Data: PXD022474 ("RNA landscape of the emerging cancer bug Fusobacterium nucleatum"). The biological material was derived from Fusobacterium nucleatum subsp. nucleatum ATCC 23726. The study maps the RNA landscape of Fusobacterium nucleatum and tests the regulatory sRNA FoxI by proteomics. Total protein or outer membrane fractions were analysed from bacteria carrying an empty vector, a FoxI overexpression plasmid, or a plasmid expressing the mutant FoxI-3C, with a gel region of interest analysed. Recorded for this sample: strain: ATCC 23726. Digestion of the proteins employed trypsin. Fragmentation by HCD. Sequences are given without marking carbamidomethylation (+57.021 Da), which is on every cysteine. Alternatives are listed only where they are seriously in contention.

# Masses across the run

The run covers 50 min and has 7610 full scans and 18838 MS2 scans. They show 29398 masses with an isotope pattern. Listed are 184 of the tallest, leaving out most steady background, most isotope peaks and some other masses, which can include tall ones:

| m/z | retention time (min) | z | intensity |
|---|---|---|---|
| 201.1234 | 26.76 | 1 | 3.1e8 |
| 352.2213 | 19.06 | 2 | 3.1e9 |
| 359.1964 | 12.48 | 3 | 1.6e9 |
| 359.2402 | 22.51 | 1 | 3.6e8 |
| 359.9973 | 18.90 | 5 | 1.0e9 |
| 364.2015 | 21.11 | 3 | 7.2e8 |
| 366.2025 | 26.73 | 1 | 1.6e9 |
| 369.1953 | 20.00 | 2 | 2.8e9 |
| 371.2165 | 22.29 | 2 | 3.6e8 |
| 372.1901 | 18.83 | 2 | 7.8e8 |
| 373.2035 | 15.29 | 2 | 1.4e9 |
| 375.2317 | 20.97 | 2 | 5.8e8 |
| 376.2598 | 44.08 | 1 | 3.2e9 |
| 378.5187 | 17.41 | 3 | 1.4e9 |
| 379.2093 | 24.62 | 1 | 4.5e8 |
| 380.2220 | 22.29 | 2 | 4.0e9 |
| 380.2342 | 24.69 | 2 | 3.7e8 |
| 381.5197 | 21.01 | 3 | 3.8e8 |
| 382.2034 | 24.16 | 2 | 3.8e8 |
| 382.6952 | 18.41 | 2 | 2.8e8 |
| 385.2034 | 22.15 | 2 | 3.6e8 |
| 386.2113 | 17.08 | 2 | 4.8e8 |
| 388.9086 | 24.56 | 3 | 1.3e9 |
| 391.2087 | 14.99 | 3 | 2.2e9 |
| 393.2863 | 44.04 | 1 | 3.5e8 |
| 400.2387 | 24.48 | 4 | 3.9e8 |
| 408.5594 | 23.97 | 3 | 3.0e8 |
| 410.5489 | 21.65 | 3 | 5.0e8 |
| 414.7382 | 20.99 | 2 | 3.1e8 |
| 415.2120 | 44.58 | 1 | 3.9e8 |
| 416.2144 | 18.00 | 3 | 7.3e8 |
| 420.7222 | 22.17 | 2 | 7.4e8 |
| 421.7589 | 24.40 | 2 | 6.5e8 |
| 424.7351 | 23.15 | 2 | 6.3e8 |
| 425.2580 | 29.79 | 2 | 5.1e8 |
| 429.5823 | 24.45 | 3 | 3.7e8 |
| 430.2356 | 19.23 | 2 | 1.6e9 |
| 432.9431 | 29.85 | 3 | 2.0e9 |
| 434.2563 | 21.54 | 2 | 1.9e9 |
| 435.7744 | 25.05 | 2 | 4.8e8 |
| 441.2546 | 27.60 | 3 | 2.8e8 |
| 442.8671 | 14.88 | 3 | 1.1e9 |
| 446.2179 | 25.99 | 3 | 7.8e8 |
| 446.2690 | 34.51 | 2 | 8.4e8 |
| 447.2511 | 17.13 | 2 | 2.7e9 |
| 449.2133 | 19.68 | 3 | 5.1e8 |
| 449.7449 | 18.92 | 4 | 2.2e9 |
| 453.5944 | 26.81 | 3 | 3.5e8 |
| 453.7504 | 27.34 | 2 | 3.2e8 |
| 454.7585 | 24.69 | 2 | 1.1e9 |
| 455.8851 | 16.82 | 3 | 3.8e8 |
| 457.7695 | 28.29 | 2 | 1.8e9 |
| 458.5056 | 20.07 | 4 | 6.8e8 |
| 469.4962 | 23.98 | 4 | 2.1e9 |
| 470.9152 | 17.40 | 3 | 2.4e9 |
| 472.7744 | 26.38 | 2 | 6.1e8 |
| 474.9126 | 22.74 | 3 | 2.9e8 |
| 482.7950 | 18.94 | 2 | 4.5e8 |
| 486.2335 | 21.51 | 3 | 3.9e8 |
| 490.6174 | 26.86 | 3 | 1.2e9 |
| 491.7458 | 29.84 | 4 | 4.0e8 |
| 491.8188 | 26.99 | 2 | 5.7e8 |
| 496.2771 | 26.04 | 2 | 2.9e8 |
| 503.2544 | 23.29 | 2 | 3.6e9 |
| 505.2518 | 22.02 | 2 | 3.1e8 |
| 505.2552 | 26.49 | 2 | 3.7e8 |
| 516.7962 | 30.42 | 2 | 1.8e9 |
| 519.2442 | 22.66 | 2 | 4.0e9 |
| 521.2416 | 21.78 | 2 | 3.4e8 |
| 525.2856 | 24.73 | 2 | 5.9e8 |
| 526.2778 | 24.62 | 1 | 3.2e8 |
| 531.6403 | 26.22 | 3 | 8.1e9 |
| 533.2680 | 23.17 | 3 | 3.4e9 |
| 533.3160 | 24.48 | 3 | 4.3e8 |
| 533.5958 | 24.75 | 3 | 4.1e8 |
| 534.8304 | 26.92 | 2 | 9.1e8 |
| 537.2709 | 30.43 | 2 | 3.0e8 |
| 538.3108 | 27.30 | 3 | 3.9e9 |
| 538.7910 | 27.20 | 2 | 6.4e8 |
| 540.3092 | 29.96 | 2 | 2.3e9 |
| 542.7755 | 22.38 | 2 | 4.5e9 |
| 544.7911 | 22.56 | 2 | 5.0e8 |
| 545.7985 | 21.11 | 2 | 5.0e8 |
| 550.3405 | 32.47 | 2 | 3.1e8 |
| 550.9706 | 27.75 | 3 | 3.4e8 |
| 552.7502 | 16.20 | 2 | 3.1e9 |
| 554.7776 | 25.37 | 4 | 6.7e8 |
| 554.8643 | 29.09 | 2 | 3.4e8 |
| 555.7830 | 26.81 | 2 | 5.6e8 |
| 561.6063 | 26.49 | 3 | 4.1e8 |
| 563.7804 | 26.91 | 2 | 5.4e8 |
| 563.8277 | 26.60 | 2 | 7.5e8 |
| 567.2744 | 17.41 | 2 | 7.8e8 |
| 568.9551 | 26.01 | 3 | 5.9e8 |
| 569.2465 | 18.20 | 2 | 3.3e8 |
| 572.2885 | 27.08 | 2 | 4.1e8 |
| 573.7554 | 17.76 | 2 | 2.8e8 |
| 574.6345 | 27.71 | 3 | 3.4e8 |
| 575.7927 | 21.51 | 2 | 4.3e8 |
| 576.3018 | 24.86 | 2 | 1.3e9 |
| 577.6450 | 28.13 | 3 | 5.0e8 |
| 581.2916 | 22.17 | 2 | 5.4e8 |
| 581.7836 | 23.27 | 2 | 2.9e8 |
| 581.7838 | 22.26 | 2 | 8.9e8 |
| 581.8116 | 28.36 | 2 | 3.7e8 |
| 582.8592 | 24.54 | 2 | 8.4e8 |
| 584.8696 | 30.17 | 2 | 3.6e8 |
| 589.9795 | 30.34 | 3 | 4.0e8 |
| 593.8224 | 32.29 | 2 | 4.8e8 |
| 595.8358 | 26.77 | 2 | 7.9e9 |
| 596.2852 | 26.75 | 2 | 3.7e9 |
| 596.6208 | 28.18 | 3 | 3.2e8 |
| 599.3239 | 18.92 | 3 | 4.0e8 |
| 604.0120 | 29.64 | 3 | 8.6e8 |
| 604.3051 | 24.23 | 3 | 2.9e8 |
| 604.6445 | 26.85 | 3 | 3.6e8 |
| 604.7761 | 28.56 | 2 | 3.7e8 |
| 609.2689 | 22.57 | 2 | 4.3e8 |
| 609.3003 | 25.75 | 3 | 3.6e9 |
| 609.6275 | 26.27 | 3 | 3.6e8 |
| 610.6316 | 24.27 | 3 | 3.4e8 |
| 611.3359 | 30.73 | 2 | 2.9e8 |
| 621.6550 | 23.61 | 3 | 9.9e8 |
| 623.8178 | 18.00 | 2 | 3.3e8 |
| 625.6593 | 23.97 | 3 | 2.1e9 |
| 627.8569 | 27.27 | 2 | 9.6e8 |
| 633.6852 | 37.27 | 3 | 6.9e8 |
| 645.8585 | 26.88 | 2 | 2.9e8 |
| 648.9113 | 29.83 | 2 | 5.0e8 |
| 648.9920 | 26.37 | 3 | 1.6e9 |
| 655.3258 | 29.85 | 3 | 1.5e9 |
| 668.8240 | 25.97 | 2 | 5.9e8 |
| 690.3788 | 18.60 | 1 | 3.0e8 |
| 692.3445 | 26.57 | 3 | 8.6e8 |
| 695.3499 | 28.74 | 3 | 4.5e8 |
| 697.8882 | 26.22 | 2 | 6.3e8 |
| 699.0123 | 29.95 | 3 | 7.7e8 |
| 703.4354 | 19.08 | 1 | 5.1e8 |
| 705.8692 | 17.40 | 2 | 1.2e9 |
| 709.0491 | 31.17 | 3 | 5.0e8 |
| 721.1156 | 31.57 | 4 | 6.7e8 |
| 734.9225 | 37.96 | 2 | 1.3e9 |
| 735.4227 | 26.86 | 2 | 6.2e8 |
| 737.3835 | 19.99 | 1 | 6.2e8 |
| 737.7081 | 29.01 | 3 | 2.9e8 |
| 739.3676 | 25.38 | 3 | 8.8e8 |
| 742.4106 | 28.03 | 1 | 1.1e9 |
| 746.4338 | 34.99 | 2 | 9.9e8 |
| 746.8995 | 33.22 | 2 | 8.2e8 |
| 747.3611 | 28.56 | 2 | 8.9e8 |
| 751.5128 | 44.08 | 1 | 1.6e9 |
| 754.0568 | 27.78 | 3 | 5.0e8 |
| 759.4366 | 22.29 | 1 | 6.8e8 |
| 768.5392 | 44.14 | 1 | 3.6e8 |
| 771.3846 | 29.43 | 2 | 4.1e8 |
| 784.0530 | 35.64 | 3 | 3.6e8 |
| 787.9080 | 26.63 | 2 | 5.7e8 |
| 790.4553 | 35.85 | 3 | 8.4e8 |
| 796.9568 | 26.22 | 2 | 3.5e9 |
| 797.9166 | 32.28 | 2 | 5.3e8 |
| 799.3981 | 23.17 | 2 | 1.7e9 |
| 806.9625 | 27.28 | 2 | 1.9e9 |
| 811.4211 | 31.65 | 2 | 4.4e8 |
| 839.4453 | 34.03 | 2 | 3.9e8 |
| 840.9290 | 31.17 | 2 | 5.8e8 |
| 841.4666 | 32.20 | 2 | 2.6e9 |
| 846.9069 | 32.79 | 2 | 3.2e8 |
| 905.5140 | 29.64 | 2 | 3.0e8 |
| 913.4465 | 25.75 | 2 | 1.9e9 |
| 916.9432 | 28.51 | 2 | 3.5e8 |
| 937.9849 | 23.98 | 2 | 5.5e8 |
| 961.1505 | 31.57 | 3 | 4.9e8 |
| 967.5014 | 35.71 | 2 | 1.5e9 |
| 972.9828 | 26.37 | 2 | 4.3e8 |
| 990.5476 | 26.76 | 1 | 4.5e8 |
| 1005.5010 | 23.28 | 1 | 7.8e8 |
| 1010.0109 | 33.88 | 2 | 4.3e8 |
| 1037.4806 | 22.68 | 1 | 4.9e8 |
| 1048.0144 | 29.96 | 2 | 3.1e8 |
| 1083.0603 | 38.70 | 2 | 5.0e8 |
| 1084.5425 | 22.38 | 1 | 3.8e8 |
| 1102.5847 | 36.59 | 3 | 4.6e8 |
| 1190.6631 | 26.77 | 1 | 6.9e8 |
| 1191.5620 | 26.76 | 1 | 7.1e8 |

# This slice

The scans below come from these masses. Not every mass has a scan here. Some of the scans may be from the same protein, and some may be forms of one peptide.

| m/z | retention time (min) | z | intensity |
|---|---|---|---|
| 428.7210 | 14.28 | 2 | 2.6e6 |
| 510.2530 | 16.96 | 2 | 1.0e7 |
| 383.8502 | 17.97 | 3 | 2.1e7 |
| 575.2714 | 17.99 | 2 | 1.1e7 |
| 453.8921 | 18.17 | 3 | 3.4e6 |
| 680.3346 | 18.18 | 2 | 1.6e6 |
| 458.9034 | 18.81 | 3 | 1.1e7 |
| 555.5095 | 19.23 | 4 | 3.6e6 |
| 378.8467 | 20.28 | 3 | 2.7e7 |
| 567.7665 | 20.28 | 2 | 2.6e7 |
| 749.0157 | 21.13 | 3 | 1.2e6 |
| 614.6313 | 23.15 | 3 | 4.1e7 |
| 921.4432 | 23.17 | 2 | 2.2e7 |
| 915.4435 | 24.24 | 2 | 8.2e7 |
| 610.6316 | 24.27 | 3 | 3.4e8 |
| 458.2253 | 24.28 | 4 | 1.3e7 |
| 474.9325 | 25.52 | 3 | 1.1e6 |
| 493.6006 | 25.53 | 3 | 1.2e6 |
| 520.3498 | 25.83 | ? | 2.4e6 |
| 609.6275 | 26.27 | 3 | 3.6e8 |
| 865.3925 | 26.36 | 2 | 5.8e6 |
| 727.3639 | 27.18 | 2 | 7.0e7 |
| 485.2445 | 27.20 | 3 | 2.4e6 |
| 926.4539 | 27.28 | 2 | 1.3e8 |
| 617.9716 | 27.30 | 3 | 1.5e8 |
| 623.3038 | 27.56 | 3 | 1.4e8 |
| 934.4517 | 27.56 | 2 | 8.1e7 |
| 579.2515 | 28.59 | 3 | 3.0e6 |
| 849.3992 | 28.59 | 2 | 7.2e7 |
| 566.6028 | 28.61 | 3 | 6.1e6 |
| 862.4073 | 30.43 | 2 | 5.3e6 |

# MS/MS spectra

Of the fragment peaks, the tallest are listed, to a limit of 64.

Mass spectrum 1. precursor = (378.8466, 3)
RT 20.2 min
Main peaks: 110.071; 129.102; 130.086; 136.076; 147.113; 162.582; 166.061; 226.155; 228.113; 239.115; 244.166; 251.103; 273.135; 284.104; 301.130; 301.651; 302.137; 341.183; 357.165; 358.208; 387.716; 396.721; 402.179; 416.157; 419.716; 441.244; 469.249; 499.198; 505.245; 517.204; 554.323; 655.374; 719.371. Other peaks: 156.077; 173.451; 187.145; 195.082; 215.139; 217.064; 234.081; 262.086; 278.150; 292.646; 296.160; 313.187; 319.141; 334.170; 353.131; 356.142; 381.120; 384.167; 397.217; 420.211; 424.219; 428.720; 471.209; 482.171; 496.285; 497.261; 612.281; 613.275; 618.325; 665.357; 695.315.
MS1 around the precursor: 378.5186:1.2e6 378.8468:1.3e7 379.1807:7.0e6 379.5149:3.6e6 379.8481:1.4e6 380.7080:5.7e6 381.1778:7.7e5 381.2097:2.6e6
Peak labels: y1 147.113 | y2 244.166 | y3 358.208 | y4 505.245 | y5 618.325 | y6 719.371 | y7 2+ 428.720 | b3 416.157 | b4 517.204 | y1-H2O 129.102 | y1-NH3 130.086 | y2-H2O 226.155 | y3-NH3 341.183 | y4-CH4SO 441.244 | y6-CH4SO 655.374 | y7-CH4SO 2+ 396.721 | y7-H2O 2+ 419.716 | y7-NH3 2+ 420.211 | b4-H2O 499.198 | b5-H2O 612.281 | a2 251.103 | int. TL-CO 187.145 | int. TL 215.139 | int. HT 239.115 | int. M(ox)N 262.086 | int. YH-CO 273.135 | int. YH 301.130 | int. YHT-H2O 384.167 | int. YHT 402.179 | Imm-H 110.071 | Imm-Y 136.076
Possible identities:
#1 N(deam)YHTLM(ox)NPK [0.98]
Protein: Major outer membrane protein (HMPREF0397_1003, D5RCR8)

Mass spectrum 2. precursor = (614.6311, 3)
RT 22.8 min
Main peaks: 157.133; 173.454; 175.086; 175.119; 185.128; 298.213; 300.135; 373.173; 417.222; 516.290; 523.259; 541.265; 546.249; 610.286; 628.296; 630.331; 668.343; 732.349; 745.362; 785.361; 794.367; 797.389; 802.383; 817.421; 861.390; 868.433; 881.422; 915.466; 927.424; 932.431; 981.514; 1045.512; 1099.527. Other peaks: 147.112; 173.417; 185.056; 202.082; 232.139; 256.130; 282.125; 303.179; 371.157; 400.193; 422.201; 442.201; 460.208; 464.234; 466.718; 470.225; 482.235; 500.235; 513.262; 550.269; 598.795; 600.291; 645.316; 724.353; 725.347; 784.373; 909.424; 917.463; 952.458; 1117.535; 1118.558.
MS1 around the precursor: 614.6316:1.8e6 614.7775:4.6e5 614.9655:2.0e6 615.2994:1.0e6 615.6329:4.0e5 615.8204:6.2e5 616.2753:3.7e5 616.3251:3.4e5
Peak labels: y1 175.119 | y2 232.139 | y3 303.179 | y4 417.222 | y5 516.290 | y6 630.331 | y7 745.362 | y8 802.383 | y9 915.466 | y10 1117.535 | b3 373.173 | b4 470.225 | b5 541.265 | b6 628.296 | b7 725.347 | b8 927.424 | y4-NH3 400.193 | y8-H2O 784.373 | y8-NH3 785.361 | y10-H2O 1099.527 | y10-H2O 2+ 550.269 | y11-H2O 2+ 598.795 | b5-H2O 523.259 | b6-H2O 610.286 | b8-H2O 909.424 | int. PAS 256.130 | int. PW(ox) 300.135 | int. DPAS 371.157 | int. PASPW(ox)L 668.343
Possible identities:
#1 KEDPASPW(ox)LGDNVNAGR [0.90]
Protein: Major outer membrane protein (HMPREF0397_1003, D5RCR8)

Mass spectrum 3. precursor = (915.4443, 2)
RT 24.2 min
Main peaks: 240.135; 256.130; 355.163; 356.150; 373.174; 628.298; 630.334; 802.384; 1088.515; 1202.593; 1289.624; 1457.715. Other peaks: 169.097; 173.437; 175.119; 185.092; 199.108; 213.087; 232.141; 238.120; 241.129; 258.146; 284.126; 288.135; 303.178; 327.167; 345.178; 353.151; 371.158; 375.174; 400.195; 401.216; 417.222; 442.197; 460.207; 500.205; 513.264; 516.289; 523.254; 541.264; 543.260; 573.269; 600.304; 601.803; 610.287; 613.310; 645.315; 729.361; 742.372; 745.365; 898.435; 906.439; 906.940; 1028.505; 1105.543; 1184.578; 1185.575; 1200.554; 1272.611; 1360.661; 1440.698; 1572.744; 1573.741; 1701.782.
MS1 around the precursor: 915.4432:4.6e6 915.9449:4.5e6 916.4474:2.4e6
Relative to scan 2, this peptide measures about 12.00 Da lighter. Recurring here: that scan's y1, y2, y3, y4, y5, y6, y7 and y8. Shifted by that mass: scan 2's y10 to 1105.543.
Peak labels: y1 175.119 | y2 232.141 | y3 303.178 | y4 417.222 | y5 516.289 | y6 630.334 | y7 745.365 | y8 802.384 | y10 1105.543 | y11 1202.593 | y11 2+ 601.803 | y12 1289.624 | y12 2+ 645.315 | y13 1360.661 | y14 1457.715 | y14 2+ 729.361 | y15 1572.744 | y16 1701.782 | b2 258.146 | b3 373.174 | b5 541.264 | b6 628.298 | b9 1028.505 | b10 2+ 543.260 | b11 1200.554 | y4-NH3 400.195 | y6-NH3 613.310 | y9-NH3 898.435 | y10-NH3 1088.515 | y11-H2O 1184.578 | y11-NH3 1185.575 | y12-NH3 1272.611 | y14-NH3 1440.698 | b2-H2O 240.135 | b3-H2O 355.163 | b3-NH3 356.150 | b5-H2O 523.254 | b6-H2O 610.287 | a3 345.178 | a5 513.264 | a6 600.304 | p-H2O 2+ 906.439 | p-NH3 2+ 906.940 | int. PA 169.097 | int. SP 185.092 | int. DP 213.087 | int. PAS-H2O 238.120 | int. PAS 256.130 | int. DPA 284.126 | int. PW(kyn) 288.135 | int. DPAS 371.158 | int. PW(kyn)L 401.216 | int. PW(kyn)LGD 573.269 | y15 iso1 1573.741
Possible identities:
#1 KEDPASPW(kyn)LGDNVNAGR [0.90]
Protein: Major outer membrane protein (HMPREF0397_1003, D5RCR8)

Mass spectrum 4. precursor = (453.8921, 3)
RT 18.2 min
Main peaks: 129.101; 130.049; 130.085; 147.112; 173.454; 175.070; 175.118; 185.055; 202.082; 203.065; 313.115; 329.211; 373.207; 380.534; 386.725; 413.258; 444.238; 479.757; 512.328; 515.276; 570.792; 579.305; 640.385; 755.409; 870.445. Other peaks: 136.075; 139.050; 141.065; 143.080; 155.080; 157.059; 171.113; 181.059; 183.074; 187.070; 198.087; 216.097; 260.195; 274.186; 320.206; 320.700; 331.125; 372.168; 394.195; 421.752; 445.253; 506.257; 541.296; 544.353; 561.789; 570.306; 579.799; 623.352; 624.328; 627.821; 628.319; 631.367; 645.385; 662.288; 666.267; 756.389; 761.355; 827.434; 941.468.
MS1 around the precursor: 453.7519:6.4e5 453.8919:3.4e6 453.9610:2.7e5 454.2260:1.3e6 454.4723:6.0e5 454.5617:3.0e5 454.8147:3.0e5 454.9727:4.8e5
Peak labels: y1 175.118 | y2 274.186 | y5 2+ 329.211 | y6 2+ 386.725 | y7 2+ 444.238 | y8 2+ 479.757 | y9 2+ 515.276 | y10 2+ 579.305 | b2 203.065 | b3 331.125 | y3-NH3 413.258 | y4-NH3 512.328 | y5-NH3 640.385 | y5-NH3 2+ 320.700 | y6-NH3 755.409 | y7-NH3 870.445 | y10-NH3 2+ 570.792 | b2-H2O 185.055 | b3-H2O 313.115 | a2 175.070 | int. AA 143.080 | int. AD 187.070 | int. SQ-H2O 198.087 | int. SQ 216.097
Possible identities:
#1 DSQAADDQVRVR [0.99]
Protein: Major outer membrane protein (HMPREF0397_1003, D5RCR8)

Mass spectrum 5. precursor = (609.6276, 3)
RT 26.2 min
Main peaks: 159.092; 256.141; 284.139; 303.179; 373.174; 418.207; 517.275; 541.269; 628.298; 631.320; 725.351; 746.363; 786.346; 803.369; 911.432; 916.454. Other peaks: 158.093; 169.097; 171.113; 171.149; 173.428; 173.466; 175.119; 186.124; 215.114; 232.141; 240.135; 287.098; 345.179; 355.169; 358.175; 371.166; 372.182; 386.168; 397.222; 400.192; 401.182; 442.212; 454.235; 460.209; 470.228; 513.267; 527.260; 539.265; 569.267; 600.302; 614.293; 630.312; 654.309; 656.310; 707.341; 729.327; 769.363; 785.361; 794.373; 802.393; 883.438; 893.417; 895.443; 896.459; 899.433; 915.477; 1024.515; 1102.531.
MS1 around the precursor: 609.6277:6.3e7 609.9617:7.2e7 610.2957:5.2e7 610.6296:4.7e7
Against scan 3, this peptide measures about 3.01 Da lighter. Recurring here: scan 3's b3, b5, b6, y1, y2 and y3. Shifted by that mass, divided by the ion's charge: that scan's y10 to 1102.531, y11 2+ to 600.302.
Peak labels: y1 175.119 | y2 232.141 | y3 303.179 | y4 418.207 | y5 517.275 | y6 631.320 | y8 803.369 | y9 916.454 | y10 1102.531 | y11 2+ 600.302 | b3 373.174 | b4 470.228 | b5 541.269 | b6 628.298 | b7 725.351 | b8 911.432 | b9 1024.515 | y1-NH3 158.093 | y2-NH3 215.114 | y4-NH3 401.182 | y6-NH3 614.293 | y7-NH3 729.327 | y8-NH3 786.346 | y9-NH3 899.433 | b2-H2O 240.135 | b7-H2O 707.341 | b8-H2O 893.417 | a3 345.179 | a5 513.267 | a8 883.438 | int. PA 169.097 | int. LG 171.113 | int. PW 284.139 | int. GDN 287.098 | int. GDNV 386.168 | int. ASPW 442.212 | int. PASPW 539.265 | Imm-W 159.092
Possible identities:
#1 KEDPASPWLGDNVN(deam)AGR [0.99]
Protein: Major outer membrane protein (HMPREF0397_1003, D5RCR8)

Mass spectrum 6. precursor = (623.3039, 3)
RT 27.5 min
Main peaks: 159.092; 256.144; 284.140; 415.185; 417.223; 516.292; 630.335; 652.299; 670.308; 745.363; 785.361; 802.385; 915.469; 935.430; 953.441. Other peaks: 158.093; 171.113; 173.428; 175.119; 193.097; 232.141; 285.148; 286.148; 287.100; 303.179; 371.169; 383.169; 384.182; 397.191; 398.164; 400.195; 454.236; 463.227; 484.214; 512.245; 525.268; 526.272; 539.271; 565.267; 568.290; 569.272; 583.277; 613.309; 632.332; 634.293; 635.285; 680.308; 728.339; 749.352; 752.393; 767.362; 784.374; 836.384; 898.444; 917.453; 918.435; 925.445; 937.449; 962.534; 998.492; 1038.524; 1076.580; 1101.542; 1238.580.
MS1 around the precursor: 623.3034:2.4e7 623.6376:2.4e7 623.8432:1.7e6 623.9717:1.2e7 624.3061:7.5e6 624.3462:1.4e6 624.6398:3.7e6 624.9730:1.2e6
Compared with scan 2, this peptide measures about 26.02 Da heavier. The peaks in common include that scan's y2, y3, y4, y5, y6, y7, y8 and y9. Moved by the same mass: that scan's b8 to 953.441.
Peak labels: y1 175.119 | y2 232.141 | y3 303.179 | y4 417.223 | y5 516.292 | y6 630.335 | y7 745.363 | y8 802.385 | y9 915.469 | y10 1101.542 | b1 171.113 | b3 415.185 | b5 583.277 | b6 670.308 | b7 767.362 | b7 2+ 384.182 | b8 953.441 | b11 1238.580 | y1-NH3 158.093 | y4-NH3 400.195 | y6-NH3 613.309 | y7-NH3 728.339 | y8-H2O 784.374 | y8-NH3 785.361 | y9-NH3 898.444 | b5-H2O 565.267 | b6-H2O 652.299 | b7-H2O 749.352 | b8-H2O 935.430 | a8 925.445 | int. PW-CO 256.144 | int. PW 284.140 | int. GDN 287.100 | int. PWLGD 569.272 | Imm-W 159.092
Possible identities:
#1 (ac)-KEDPASPWLGDNVNAGR [0.90]
Protein: Major outer membrane protein (HMPREF0397_1003, D5RCR8)

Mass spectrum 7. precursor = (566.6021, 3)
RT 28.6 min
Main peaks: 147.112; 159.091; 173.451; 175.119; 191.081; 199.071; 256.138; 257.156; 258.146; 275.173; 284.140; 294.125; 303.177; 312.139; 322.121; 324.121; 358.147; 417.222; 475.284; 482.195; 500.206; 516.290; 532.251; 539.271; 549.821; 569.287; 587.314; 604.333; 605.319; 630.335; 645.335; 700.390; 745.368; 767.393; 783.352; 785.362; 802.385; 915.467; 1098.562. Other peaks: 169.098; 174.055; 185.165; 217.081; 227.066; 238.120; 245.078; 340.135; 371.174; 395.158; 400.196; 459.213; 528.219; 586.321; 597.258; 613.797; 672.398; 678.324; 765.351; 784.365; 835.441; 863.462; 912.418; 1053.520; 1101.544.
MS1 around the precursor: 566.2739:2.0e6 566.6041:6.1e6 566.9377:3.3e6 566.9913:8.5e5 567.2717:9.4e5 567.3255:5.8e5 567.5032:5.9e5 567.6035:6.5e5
Relative to scan 3, the neutral mass is about 132.09 Da lighter. Shared peaks include that scan's y1, y3, y4, y5, y6, y7 and y8.
Peak labels: y1 175.119 | y3 303.177 | y4 417.222 | y5 516.290 | y6 630.335 | y7 745.368 | y8 802.385 | y9 915.467 | y10 1101.544 | b2 245.078 | b5 500.206 | b6 597.258 | y4-NH3 400.196 | y8-H2O 784.365 | y8-NH3 785.362 | b2-H2O 227.066 | b3-H2O 324.121 | b4-H2O 395.158 | b5-H2O 482.195 | a2 217.081 | int. SPW 371.174 | Imm-W 159.091
Possible identities:
#1 EDPASPWLGDNVNAGR [0.99]
Protein: Major outer membrane protein (HMPREF0397_1003, D5RCR8)

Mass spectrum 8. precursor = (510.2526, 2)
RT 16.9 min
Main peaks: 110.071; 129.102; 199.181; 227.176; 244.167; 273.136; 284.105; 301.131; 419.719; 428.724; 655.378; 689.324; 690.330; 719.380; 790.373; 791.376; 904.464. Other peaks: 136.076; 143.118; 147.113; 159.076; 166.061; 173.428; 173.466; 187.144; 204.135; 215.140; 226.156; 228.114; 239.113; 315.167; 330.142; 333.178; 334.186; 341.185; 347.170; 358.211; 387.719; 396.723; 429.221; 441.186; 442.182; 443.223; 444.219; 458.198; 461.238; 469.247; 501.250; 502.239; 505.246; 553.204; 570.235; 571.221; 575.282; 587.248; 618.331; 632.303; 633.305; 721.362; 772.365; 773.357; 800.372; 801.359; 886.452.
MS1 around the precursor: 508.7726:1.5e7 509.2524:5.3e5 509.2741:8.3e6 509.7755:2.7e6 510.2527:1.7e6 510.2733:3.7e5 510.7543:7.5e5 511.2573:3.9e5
Compared with scan 1, the neutral mass is about 115.03 Da lighter. The peaks in common include scan 1's y1, y2, y3, y4, y5, y6 and y7 2+. Moved by the same mass: scan 1's b3 to 301.131 (b2 here).
Peak labels: y1 147.113 | y2 244.167 | y3 358.211 | y4 505.246 | y5 618.331 | y6 719.380 | y7 2+ 428.724 | b2 301.131 | y1-H2O 129.102 | y2-H2O 226.156 | y3-NH3 341.185 | y6-CH4SO 655.378 | y7-CH4SO 2+ 396.723 | y7-H2O 2+ 419.719 | a2 273.136 | p-H2O 2+ 501.250 | Imm-H 110.071 | Imm-Y 136.076
Possible identities:
#1 YHTLM(ox)NPK [0.99]
Protein: Major outer membrane protein (HMPREF0397_1003, D5RCR8)

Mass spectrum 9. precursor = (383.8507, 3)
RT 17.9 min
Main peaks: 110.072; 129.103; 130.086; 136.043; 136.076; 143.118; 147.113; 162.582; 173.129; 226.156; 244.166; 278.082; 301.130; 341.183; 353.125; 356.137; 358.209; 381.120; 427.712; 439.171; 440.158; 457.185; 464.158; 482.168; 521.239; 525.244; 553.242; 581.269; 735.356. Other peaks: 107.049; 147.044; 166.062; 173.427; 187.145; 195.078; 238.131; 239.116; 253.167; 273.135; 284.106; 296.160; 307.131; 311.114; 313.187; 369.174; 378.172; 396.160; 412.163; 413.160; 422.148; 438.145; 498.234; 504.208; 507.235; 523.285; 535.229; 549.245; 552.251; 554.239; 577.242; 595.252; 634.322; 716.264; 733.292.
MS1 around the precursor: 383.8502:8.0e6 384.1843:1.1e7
Relative to scan 1, this peptide measures about 15.01 Da heavier. The peaks in common include scan 1's y1, y2 and y3.
Peak labels: y1 147.113 | y2 244.166 | y3 358.209 | y4 521.239 | y5 634.322 | y1-H2O 129.103 | y1-NH3 130.086 | y2-H2O 226.156 | y3-NH3 341.183 | y4-NH3 504.208 | y7-H2O 2+ 427.712 | p-NH3 3+ 378.172 | Imm-H 110.072 | Imm-Y 136.076
Possible identities:
#1 NYHTLM(diox)NPK [0.90]
Protein: Major outer membrane protein (HMPREF0397_1003, D5RCR8)

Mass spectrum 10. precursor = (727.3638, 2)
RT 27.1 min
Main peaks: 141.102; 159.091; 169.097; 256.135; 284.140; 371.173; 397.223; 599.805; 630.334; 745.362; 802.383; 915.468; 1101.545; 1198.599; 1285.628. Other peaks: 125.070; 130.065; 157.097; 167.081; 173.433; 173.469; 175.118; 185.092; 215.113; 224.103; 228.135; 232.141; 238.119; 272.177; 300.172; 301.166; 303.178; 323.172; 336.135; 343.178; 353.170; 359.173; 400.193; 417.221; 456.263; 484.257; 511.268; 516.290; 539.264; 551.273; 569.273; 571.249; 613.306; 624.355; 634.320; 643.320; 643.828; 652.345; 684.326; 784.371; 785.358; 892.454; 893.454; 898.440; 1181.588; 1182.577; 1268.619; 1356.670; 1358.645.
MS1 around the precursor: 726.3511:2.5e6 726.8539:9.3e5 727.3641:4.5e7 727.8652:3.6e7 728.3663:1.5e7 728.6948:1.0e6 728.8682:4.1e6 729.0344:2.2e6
Relative to scan 7, the neutral mass is about 244.07 Da lighter. Recurring here: scan 7's y3, y4, y5, y6, y7, y8, y9 and y10.
Peak labels: y1 175.118 | y2 232.141 | y3 303.178 | y4 417.221 | y5 516.290 | y6 630.334 | y7 745.362 | y8 802.383 | y9 915.468 | y10 1101.545 | y10 2+ 551.273 | y11 1198.599 | y11 2+ 599.805 | y12 1285.628 | y12 2+ 643.320 | y13 1356.670 | b2 169.097 | b5 539.264 | b6 652.345 | y2-NH3 215.113 | y4-NH3 400.193 | y6-NH3 613.306 | y8-H2O 784.371 | y8-NH3 785.358 | y9-NH3 898.440 | y12-H2O 2+ 634.320 | b3-H2O 238.119 | a2 141.102 | a3 228.135 | a5 511.268 | a6 624.355 | int. SP-CO 157.097 | int. SP-H2O 167.081 | int. SP 185.092 | int. WL-CO 272.177 | int. PW 284.140 | int. WL 300.172 | int. SPW 371.173 | int. PWL 397.223 | int. SPWL 484.257 | int. PWLGD 569.273 | Imm-W 159.091
Possible identities:
#1 PASPWLGDNVNAGR [0.99]
Protein: Major outer membrane protein (HMPREF0397_1003, D5RCR8)

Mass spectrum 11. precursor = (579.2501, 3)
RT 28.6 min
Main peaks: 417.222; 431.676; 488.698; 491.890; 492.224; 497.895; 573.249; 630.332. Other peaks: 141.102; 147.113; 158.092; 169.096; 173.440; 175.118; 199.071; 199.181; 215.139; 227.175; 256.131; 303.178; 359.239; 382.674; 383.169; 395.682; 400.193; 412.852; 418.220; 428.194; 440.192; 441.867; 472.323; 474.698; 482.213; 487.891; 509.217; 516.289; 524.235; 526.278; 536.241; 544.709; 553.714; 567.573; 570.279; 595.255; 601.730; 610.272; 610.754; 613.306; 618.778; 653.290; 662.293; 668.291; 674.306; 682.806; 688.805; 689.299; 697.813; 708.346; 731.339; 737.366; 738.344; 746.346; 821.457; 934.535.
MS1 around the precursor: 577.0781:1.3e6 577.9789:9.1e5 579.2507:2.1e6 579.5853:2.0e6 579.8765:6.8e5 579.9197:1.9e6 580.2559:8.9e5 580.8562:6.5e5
Relative to scan 7, the neutral mass is about 37.94 Da heavier. Shared peaks include scan 7's y1, y3, y4, y5 and y6.
Peak labels: y1 175.118 | y3 303.178 | y4 417.222 | y5 516.289 | y6 630.332 | y11 2+ 618.778 | y12 2+ 662.293 | y13 2+ 697.813 | y14 2+ 746.346 | y14 3+ 497.895 | y15 3+ 536.241 | y1-NH3 158.092 | y4-NH3 400.193 | y6-NH3 613.306 | y12-H2O 2+ 653.290 | y13-H2O 2+ 688.805 | y13-NH3 2+ 689.299 | p-H2O 3+ 573.249 | int. PAS 256.131
Possible identities:
#1 EDPASPWLGDNVNAGR, carrying a calcium ion in place of two protons (+37.947 Da) at an undetermined site [0.90]
Protein: Major outer membrane protein (HMPREF0397_1003, D5RCR8)

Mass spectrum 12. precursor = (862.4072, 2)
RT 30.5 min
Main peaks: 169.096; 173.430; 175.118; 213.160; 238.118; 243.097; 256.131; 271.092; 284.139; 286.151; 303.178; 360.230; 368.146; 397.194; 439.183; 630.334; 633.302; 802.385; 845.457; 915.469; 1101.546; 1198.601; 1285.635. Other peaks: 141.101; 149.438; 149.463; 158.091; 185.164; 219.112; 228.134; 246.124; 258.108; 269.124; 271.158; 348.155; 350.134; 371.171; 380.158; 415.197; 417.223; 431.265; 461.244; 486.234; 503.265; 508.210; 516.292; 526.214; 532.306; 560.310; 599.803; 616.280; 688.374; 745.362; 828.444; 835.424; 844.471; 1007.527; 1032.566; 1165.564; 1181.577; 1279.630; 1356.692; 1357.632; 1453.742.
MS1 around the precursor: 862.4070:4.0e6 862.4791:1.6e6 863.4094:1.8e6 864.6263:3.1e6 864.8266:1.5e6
Against scan 7, this peptide measures about 26.02 Da heavier. Shared peaks include scan 7's y3, y4, y5, y6, y7, y8, y9 and y10. Moved by the same mass: that scan's b2 to 271.092, b5 to 526.214.
Peak labels: y1 175.118 | y3 303.178 | y4 417.223 | y5 516.292 | y6 630.334 | y7 745.362 | y8 802.385 | y9 915.469 | y10 1101.546 | y11 1198.601 | y11 2+ 599.803 | y12 1285.635 | y14 1453.742 | b2 271.092 | b3 368.146 | b4 439.183 | b5 526.214 | y1-NH3 158.091 | y3-NH3 286.151 | y11-NH3 1181.577 | b3-H2O 350.134 | b5-H2O 508.210 | a2 243.097 | int. PA-CO 141.101 | int. PA 169.096 | int. PAS-H2O 238.118 | int. PAS 256.131 | int. PW 284.139 | int. SPW 371.171
Possible identities:
#1 (+26)-EDPASPWLGDNVNAGR [0.90]
Protein: Major outer membrane protein (HMPREF0397_1003, D5RCR8)

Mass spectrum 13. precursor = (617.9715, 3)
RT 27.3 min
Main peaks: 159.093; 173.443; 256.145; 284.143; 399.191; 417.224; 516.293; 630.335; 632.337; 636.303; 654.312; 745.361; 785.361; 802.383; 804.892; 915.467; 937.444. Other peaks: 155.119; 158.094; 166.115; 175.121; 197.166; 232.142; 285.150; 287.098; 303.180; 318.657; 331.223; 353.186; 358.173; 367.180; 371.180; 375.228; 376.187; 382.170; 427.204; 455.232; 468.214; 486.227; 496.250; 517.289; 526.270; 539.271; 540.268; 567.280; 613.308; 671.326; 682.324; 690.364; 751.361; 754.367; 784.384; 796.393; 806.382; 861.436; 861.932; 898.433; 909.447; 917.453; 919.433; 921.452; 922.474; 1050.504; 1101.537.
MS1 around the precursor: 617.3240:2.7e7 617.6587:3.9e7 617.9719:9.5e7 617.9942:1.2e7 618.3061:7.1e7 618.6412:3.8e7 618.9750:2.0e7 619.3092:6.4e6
Compared with scan 12, the neutral mass is about 128.09 Da heavier. Recurring here: scan 12's y3, y4, y5, y6, y7, y8, y9 and y10. Shifted by that mass: scan 12's b2 to 399.191 (b3 here), b3 to 496.250 (b4 here), b4 to 567.280 (b5 here), b5 to 654.312 (b6 here).
Peak labels: y1 175.121 | y2 232.142 | y3 303.180 | y4 417.224 | y5 516.293 | y6 630.335 | y7 745.361 | y8 802.383 | y9 915.467 | y10 1101.537 | b1 155.119 | b3 399.191 | b4 496.250 | b5 567.280 | b5 2+ 284.143 | b6 654.312 | b7 751.361 | b7 2+ 376.187 | b8 937.444 | y1-NH3 158.094 | y6-NH3 613.308 | y8-H2O 784.384 | y8-NH3 785.361 | y9-NH3 898.433 | b6-H2O 636.303 | b6-H2O 2+ 318.657 | b7-H2O 2+ 367.180 | b8-H2O 919.433 | a8 909.447 | int. GDN 287.098 | int. PASP 353.186 | Imm-W 159.093
Possible identities:
#1 (+26)-KEDPASPWLGDNVNAGR [0.90]
Protein: Major outer membrane protein (HMPREF0397_1003, D5RCR8)

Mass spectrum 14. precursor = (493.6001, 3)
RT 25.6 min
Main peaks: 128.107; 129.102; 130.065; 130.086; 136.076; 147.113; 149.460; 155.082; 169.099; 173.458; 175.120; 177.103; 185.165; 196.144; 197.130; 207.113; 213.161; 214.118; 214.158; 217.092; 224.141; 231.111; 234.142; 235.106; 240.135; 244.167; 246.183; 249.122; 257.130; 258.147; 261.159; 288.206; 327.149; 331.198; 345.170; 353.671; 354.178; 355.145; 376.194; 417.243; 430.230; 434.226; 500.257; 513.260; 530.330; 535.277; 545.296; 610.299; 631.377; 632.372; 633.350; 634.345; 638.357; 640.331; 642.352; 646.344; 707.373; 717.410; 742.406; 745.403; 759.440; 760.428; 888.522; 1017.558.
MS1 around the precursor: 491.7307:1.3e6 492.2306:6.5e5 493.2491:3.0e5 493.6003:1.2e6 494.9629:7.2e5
Peak labels: y1 175.120 | y2 288.206 | y3 417.243 | y4 530.330 | y5 631.377 | y6 760.428 | y7 888.522 | y8 1017.558 | y10 2+ 633.350 | b2 214.118 | y6-H2O 742.406
Possible identities:
#1 VNFTEKQ(deam)TLEIR [0.95]
Protein: Major outer membrane protein (HMPREF0397_1003, D5RCR8)

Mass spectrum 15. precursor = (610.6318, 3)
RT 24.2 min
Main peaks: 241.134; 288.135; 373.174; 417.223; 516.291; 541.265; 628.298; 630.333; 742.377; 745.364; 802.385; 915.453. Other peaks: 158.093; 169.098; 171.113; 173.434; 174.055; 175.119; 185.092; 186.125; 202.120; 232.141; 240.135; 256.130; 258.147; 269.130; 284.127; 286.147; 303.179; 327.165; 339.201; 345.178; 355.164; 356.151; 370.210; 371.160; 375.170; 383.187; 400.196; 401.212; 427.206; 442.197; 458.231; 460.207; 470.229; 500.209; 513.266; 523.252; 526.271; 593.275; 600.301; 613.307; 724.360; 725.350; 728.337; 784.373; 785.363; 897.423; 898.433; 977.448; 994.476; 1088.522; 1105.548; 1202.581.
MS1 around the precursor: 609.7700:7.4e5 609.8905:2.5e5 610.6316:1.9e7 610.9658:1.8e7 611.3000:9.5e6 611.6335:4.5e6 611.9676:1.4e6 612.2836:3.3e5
The same neutral mass as scan 3, at another charge and at about the same time. Shared peaks include scan 3's y2, y3, y4, y5, y6, y7, y8 and y10.
Peak labels: y1 175.119 | y2 232.141 | y3 303.179 | y4 417.223 | y5 516.291 | y6 630.333 | y7 745.364 | y8 802.385 | y10 1105.548 | b2 258.147 | b3 373.174 | b4 470.229 | b5 541.265 | b6 628.298 | b7 725.350 | y1-NH3 158.093 | y4-NH3 400.196 | y6-NH3 613.307 | y7-NH3 728.337 | y8-H2O 784.373 | y8-NH3 785.363 | y10-NH3 1088.522 | b2-H2O 240.135 | b3-H2O 355.164 | b3-NH3 356.151 | b5-H2O 523.252 | b8-H2O 897.423 | a3 345.178 | a5 513.266 | a6 600.301 | p 2+ 915.453 | int. PA 169.098 | int. LG 171.113 | int. SP 185.092 | int. PAS 256.130 | int. DPA 284.127 | int. PW(kyn) 288.135 | int. DPAS 371.160 | int. SPW(kyn) 375.170
Possible identities:
#1 KEDPASPW(kyn)LGDNVNAGR [0.90]
Protein: Major outer membrane protein (HMPREF0397_1003, D5RCR8)

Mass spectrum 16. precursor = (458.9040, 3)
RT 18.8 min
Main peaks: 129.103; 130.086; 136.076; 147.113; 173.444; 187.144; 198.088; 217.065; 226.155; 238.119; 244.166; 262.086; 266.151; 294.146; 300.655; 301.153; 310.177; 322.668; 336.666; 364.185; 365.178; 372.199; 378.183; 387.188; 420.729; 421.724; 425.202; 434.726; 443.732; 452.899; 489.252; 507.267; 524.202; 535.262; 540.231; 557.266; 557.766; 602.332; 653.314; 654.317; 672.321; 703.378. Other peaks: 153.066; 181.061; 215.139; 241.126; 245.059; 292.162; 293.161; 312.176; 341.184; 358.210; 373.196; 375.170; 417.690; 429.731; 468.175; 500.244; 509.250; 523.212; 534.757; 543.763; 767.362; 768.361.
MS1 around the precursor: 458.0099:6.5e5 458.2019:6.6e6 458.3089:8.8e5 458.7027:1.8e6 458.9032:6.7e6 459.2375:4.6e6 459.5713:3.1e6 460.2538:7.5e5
Relative to scan 9, this peptide measures about 225.16 Da heavier. Recurring here: that scan's y1, y2 and y3.
Peak labels: y1 147.113 | y2 244.166 | y3 358.210 | y4 489.252 | y5 602.332 | y6 703.378 | y7 2+ 420.729 | b3 372.199 | b4 535.262 | b5 672.321 | b5 2+ 336.666 | b6 2+ 387.188 | b7 2+ 443.732 | b8 2+ 509.250 | y1-H2O 129.103 | y1-NH3 130.086 | y2-H2O 226.155 | y3-NH3 341.184 | y5-NH3 2+ 293.161 | b2-NH3 241.126 | b5-H2O 654.317 | b6-H2O 2+ 378.183 | b7-H2O 2+ 434.726 | b8-H2O 2+ 500.244 | b9-H2O 2+ 557.266 | b9-NH3 2+ 557.766 | a4 507.267 | p-H2O 3+ 452.899 | int. TL-CO 187.144 | int. TL 215.139 | Imm-Y 136.076
Possible identities:
#1 TRNYHTLMNPK [0.99]
Protein: Major outer membrane protein (HMPREF0397_1003, D5RCR8)

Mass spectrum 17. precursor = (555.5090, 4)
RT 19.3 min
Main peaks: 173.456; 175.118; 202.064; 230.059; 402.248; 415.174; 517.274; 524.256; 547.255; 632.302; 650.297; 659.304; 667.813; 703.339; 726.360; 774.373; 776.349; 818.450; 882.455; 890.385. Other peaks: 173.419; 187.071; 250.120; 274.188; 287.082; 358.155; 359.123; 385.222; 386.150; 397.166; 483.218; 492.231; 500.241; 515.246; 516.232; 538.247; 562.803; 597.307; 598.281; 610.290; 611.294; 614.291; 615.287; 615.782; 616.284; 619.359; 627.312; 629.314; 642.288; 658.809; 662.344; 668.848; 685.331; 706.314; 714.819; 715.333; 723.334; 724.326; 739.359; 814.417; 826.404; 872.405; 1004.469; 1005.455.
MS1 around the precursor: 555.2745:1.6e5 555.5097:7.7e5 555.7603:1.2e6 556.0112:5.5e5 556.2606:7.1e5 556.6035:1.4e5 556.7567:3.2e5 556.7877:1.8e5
Peak labels: y1 175.118 | y2 274.188 | y3 402.248 | y4 517.274 | y5 632.302 | y6 703.339 | y7 774.373 | b3 415.174 | b5 629.314 | b6 776.349 | b7 890.385 | b10 2+ 615.782 | b11 2+ 659.304 | b12 2+ 723.334 | y3-NH3 385.222 | y4-NH3 500.241 | y5-H2O 614.291 | y6-H2O 685.331 | b3-H2O 397.166 | b5-H2O 611.294 | b11-H2O 2+ 650.297 | b12-NH3 2+ 714.819 | a2 250.120 | int. AD 187.071 | int. DDQ 359.123 | int. PKDSQA 627.312 | b10 2+ iso1 616.284
Possible identities:
#1 NYHTLM(ox)NPKDSQAADDQVR [0.99]
Protein: Major outer membrane protein (HMPREF0397_1003, D5RCR8)

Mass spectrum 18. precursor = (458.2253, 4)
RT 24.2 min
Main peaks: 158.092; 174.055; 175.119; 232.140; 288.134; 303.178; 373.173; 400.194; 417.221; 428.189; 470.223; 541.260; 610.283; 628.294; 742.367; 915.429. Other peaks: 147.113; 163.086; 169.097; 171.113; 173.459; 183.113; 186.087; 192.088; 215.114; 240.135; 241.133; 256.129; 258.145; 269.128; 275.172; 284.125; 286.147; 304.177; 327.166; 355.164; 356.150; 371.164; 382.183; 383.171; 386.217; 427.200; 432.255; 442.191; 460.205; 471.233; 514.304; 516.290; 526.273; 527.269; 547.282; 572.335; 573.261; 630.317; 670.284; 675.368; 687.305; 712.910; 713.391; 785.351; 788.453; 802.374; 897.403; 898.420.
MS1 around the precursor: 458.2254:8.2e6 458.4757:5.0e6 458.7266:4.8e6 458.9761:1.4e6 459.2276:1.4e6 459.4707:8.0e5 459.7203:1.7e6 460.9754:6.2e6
The same neutral mass as scan 15, at another charge and at about the same time. Shared peaks include that scan's b5, b6, y1, y2, y3, y4, y5 and y8.
Peak labels: y1 175.119 | y2 232.140 | y3 303.178 | y4 417.221 | y5 516.290 | y8 802.374 | b2 258.145 | b3 373.173 | b4 470.223 | b5 541.260 | b6 628.294 | b8 915.429 | y1-NH3 158.092 | y2-NH3 215.114 | y3-NH3 286.147 | y4-NH3 400.194 | y8-NH3 785.351 | b2-H2O 240.135 | b3-H2O 355.164 | b3-NH3 356.150 | b6-H2O 610.283 | b8-H2O 897.403 | int. PA 169.097 | int. LG 171.113 | int. NA 186.087 | int. PAS 256.129 | int. DPA 284.125 | int. PW(kyn) 288.134 | int. PW(kyn)LGDN 687.305
Possible identities:
#1 KEDPASPW(kyn)LGDNVNAGR [0.85]
Protein: Major outer membrane protein (HMPREF0397_1003, D5RCR8)

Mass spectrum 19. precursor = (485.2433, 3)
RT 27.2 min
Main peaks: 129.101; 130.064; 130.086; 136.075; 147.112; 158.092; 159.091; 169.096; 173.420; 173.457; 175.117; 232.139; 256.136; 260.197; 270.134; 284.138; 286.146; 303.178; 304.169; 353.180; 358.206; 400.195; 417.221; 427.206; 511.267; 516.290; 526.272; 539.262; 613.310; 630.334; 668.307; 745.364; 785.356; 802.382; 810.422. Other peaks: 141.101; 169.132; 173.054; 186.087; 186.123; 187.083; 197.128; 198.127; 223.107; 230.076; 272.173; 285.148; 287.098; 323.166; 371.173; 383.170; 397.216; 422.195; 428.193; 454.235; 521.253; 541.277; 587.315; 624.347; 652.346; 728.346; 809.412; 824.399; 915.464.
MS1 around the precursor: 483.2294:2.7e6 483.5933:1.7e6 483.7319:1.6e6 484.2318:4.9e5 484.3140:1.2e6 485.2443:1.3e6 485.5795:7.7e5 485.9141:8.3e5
Same neutral mass as scan 10, at another charge and at about the same time. Recurring here: that scan's y2, y3, y4, y5, y6, y7, y8 and y9.
Peak labels: y1 175.117 | y2 232.139 | y3 303.178 | y4 417.221 | y5 516.290 | y6 630.334 | y7 745.364 | y8 802.382 | y9 915.464 | b2 169.096 | b4 353.180 | b5 539.262 | b6 652.346 | b8 824.399 | y1-NH3 158.092 | y4-NH3 400.195 | y6-NH3 613.310 | y8-NH3 785.356 | b5-H2O 521.253 | a2 141.101 | a5 511.267 | a6 624.347 | int. GD 173.054 | int. NA 186.087 | int. DN 230.076 | int. PW 284.138 | int. GDN 287.098 | int. SPW 371.173 | Imm-W 159.091
Possible identities:
#1 PASPWLGDNVNAGR [0.99]
Protein: Major outer membrane protein (HMPREF0397_1003, D5RCR8)

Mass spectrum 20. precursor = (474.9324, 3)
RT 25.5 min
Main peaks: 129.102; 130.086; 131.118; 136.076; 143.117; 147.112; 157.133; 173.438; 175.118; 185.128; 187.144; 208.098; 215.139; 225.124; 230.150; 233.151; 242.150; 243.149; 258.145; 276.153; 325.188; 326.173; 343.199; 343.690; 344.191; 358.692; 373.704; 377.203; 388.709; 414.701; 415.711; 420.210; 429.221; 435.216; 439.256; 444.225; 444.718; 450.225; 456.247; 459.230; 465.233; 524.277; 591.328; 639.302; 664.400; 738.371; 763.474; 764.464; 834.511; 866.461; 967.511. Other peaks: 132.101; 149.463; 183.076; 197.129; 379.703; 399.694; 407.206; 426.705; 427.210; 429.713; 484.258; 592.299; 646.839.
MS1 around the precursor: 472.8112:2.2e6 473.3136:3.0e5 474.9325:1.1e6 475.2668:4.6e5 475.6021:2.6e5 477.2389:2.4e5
Peak labels: y1 147.112 | y2 276.153 | y3 377.203 | y4 524.277 | y5 639.302 | y6 738.371 | y7 866.461 | y8 967.511 | y8 2+ 484.258 | y10 2+ 591.328 | b2 242.150 | b3 343.199 | y1-H2O 129.102 | y1-NH3 130.086 | y2-H2O 258.145 | y11-NH3 2+ 646.839 | b2-NH3 225.124 | b3-H2O 325.188 | b3-NH3 326.173 | b4-NH3 439.256
Possible identities:
#1 LQTLTKVN(deam)FTEK [0.99]
Protein: Major outer membrane protein (HMPREF0397_1003, D5RCR8)

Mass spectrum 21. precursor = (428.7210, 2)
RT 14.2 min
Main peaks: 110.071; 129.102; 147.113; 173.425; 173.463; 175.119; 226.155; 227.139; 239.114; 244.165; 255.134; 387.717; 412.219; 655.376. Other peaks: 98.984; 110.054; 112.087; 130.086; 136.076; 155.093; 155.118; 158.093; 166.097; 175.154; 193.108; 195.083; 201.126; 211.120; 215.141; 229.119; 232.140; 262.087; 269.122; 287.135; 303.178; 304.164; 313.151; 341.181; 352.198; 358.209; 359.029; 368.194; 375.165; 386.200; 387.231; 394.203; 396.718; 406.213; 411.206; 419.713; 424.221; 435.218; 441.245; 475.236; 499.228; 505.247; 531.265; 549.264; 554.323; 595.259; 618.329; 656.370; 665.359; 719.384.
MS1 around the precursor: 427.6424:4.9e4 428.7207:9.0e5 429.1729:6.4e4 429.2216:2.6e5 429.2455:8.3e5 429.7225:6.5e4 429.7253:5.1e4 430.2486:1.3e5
Relative to scan 8, the neutral mass is about 163.06 Da lighter. Shared peaks include scan 8's y1, y2, y3, y4 and y5.
Peak labels: y1 147.113 | y2 244.165 | y3 358.209 | y4 505.247 | y5 618.329 | b2 239.114 | b3 352.198 | b4 499.228 | y1-H2O 129.102 | y1-NH3 130.086 | y2-H2O 226.155 | y2-NH3 227.139 | y3-NH3 341.181 | y4-CH4SO 441.245 | y6-CH4SO 655.376 | b5-H2O 595.259 | a2 211.120 | p-H2O 2+ 419.713 | Imm-H 110.071
Possible identities:
#1 HTLM(ox)NPK [0.99]
Protein: Major outer membrane protein (HMPREF0397_1003, D5RCR8)

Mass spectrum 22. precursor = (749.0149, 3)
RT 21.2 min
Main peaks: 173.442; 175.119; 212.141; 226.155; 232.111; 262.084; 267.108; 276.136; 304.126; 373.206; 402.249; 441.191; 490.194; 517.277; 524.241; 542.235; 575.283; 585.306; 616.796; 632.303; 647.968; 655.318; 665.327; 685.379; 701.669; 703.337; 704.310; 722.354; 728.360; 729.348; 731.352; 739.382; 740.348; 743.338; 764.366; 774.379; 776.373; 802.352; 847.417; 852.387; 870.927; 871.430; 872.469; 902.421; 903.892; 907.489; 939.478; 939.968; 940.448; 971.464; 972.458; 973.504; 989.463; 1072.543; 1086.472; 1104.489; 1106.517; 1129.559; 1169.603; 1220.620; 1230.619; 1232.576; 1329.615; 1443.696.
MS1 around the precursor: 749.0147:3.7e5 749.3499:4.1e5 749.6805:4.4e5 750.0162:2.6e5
Against scan 17, this peptide measures about 26.02 Da heavier. Recurring here: scan 17's y1, y3, y4, y5, y6 and y7. Moved by the same mass: that scan's b3 to 441.191, b5 to 655.318, b6 to 802.352.
Peak labels: y1 175.119 | y3 402.249 | y4 517.277 | y5 632.303 | y6 703.337 | y7 774.379 | y8 902.421 | y9 989.463 | y10 1104.489 | y11 1232.576 | y11 2+ 616.796 | y12 1329.615 | y12 2+ 665.327 | y13 1443.696 | y13 2+ 722.354 | y17 2+ 971.464 | b2 304.126 | b3 441.191 | b4 542.235 | b5 655.318 | b6 802.352 | y10-H2O 1086.472 | a2 276.136 | p-NH3 3+ 743.338 | int. PK 226.155 | int. M(ox)N 262.084
Possible identities:
#1 (+26)-NYHTLM(ox)NPKDSQAADDQVR [0.85]
Protein: Major outer membrane protein (HMPREF0397_1003, D5RCR8)

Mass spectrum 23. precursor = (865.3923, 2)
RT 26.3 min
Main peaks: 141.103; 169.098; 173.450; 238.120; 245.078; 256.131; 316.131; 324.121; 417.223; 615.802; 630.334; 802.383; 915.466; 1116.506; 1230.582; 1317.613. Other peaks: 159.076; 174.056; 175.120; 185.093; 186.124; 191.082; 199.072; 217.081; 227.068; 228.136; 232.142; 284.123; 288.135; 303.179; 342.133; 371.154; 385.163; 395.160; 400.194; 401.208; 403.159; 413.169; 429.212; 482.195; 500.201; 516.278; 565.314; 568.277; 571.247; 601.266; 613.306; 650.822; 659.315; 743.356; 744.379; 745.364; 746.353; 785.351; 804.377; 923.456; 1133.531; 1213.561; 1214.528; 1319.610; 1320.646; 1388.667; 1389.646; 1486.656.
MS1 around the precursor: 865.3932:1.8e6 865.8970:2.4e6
Compared with scan 7, this peptide measures about 31.99 Da heavier. Shared peaks include scan 7's b5, y1, y3, y4, y6, y7, y8 and y9. Moved by the same mass: that scan's y10 to 1133.531.
Peak labels: y1 175.120 | y2 232.142 | y3 303.179 | y4 417.223 | y6 630.334 | y7 745.364 | y8 802.383 | y9 915.466 | y10 1133.531 | y11 1230.582 | y11 2+ 615.802 | y12 1317.613 | y12 2+ 659.315 | y13 1388.667 | y14 2+ 743.356 | b2 245.078 | b3 342.133 | b4 413.169 | b5 500.201 | y4-NH3 400.194 | y6-NH3 613.306 | y8-NH3 785.351 | y10-NH3 1116.506 | y11-NH3 1213.561 | b2-H2O 227.068 | b3-H2O 324.121 | b4-H2O 395.160 | b5-H2O 482.195 | a2 217.081 | int. PA-CO 141.103 | int. AS 159.076 | int. PA 169.098 | int. SP 185.093 | int. PAS-H2O 238.120 | int. PAS 256.131 | int. DPA 284.123 | int. PW(diox)-CO 288.135 | int. PW(diox) 316.131 | int. PW(diox)L 429.212 | int. PW(diox)LGD 601.266
Possible identities:
#1 EDPASPW(diox)LGDNVNAGR [0.90]
Protein: Major outer membrane protein (HMPREF0397_1003, D5RCR8)

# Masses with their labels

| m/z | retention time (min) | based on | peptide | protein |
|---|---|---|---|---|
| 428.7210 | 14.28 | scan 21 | HTLM(ox)NPK | Major outer membrane protein (D5RCR8) |
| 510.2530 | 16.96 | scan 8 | YHTLM(ox)NPK | Major outer membrane protein (D5RCR8) |
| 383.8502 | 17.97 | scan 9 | NYHTLM(diox)NPK | Major outer membrane protein (D5RCR8) |
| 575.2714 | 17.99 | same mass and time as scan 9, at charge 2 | NYHTLM(diox)NPK | Major outer membrane protein (D5RCR8) |
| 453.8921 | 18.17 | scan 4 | DSQAADDQVRVR | Major outer membrane protein (D5RCR8) |
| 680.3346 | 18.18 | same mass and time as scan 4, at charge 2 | DSQAADDQVRVR | Major outer membrane protein (D5RCR8) |
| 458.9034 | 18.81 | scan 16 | TRNYHTLMNPK | Major outer membrane protein (D5RCR8) |
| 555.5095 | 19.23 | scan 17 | NYHTLM(ox)NPKDSQAADDQVR | Major outer membrane protein (D5RCR8) |
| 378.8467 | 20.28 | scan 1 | N(deam)YHTLM(ox)NPK | Major outer membrane protein (D5RCR8) |
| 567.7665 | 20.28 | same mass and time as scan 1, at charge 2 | N(deam)YHTLM(ox)NPK | Major outer membrane protein (D5RCR8) |
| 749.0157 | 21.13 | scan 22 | (+26)-NYHTLM(ox)NPKDSQAADDQVR | Major outer membrane protein (D5RCR8) |
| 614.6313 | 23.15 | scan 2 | KEDPASPW(ox)LGDNVNAGR | Major outer membrane protein (D5RCR8) |
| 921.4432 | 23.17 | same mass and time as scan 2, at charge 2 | KEDPASPW(ox)LGDNVNAGR | Major outer membrane protein (D5RCR8) |
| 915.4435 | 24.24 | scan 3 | KEDPASPW(kyn)LGDNVNAGR | Major outer membrane protein (D5RCR8) |
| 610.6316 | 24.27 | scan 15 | KEDPASPW(kyn)LGDNVNAGR | Major outer membrane protein (D5RCR8) |
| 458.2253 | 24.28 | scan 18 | KEDPASPW(kyn)LGDNVNAGR | Major outer membrane protein (D5RCR8) |
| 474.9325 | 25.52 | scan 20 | LQTLTKVN(deam)FTEK | Major outer membrane protein (D5RCR8) |
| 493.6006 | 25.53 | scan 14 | VNFTEKQ(deam)TLEIR | Major outer membrane protein (D5RCR8) |
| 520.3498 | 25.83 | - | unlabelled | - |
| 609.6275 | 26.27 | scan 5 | KEDPASPWLGDNVN(deam)AGR | Major outer membrane protein (D5RCR8) |
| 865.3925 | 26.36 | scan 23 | EDPASPW(diox)LGDNVNAGR | Major outer membrane protein (D5RCR8) |
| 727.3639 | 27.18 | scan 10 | PASPWLGDNVNAGR | Major outer membrane protein (D5RCR8) |
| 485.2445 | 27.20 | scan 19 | PASPWLGDNVNAGR | Major outer membrane protein (D5RCR8) |
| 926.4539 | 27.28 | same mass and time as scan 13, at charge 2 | (+26)-KEDPASPWLGDNVNAGR | Major outer membrane protein (D5RCR8) |
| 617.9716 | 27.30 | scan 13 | (+26)-KEDPASPWLGDNVNAGR | Major outer membrane protein (D5RCR8) |
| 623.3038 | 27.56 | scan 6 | (ac)-KEDPASPWLGDNVNAGR | Major outer membrane protein (D5RCR8) |
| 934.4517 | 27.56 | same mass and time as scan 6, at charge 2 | (ac)-KEDPASPWLGDNVNAGR | Major outer membrane protein (D5RCR8) |
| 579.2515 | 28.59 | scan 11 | EDPASPWLGDNVNAGR and a calcium ion in place of two protons (+37.947 Da), position not fixed by the fragments | Major outer membrane protein (D5RCR8) |
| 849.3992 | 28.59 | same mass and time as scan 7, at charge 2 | EDPASPWLGDNVNAGR | Major outer membrane protein (D5RCR8) |
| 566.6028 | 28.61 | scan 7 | EDPASPWLGDNVNAGR | Major outer membrane protein (D5RCR8) |
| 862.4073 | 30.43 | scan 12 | (+26)-EDPASPWLGDNVNAGR | Major outer membrane protein (D5RCR8) |

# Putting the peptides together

- Scans 1, 2, 3, 4, 5, 6, 7, 8, 9, 10, 11, 12, 13, 14, 15, 16, 17, 18, 19, 20, 21, 22 and 23: 11 peptides of Major outer membrane protein (HMPREF0397_1003, D5RCR8). These scans cover residues 77-134 of its 368 residues.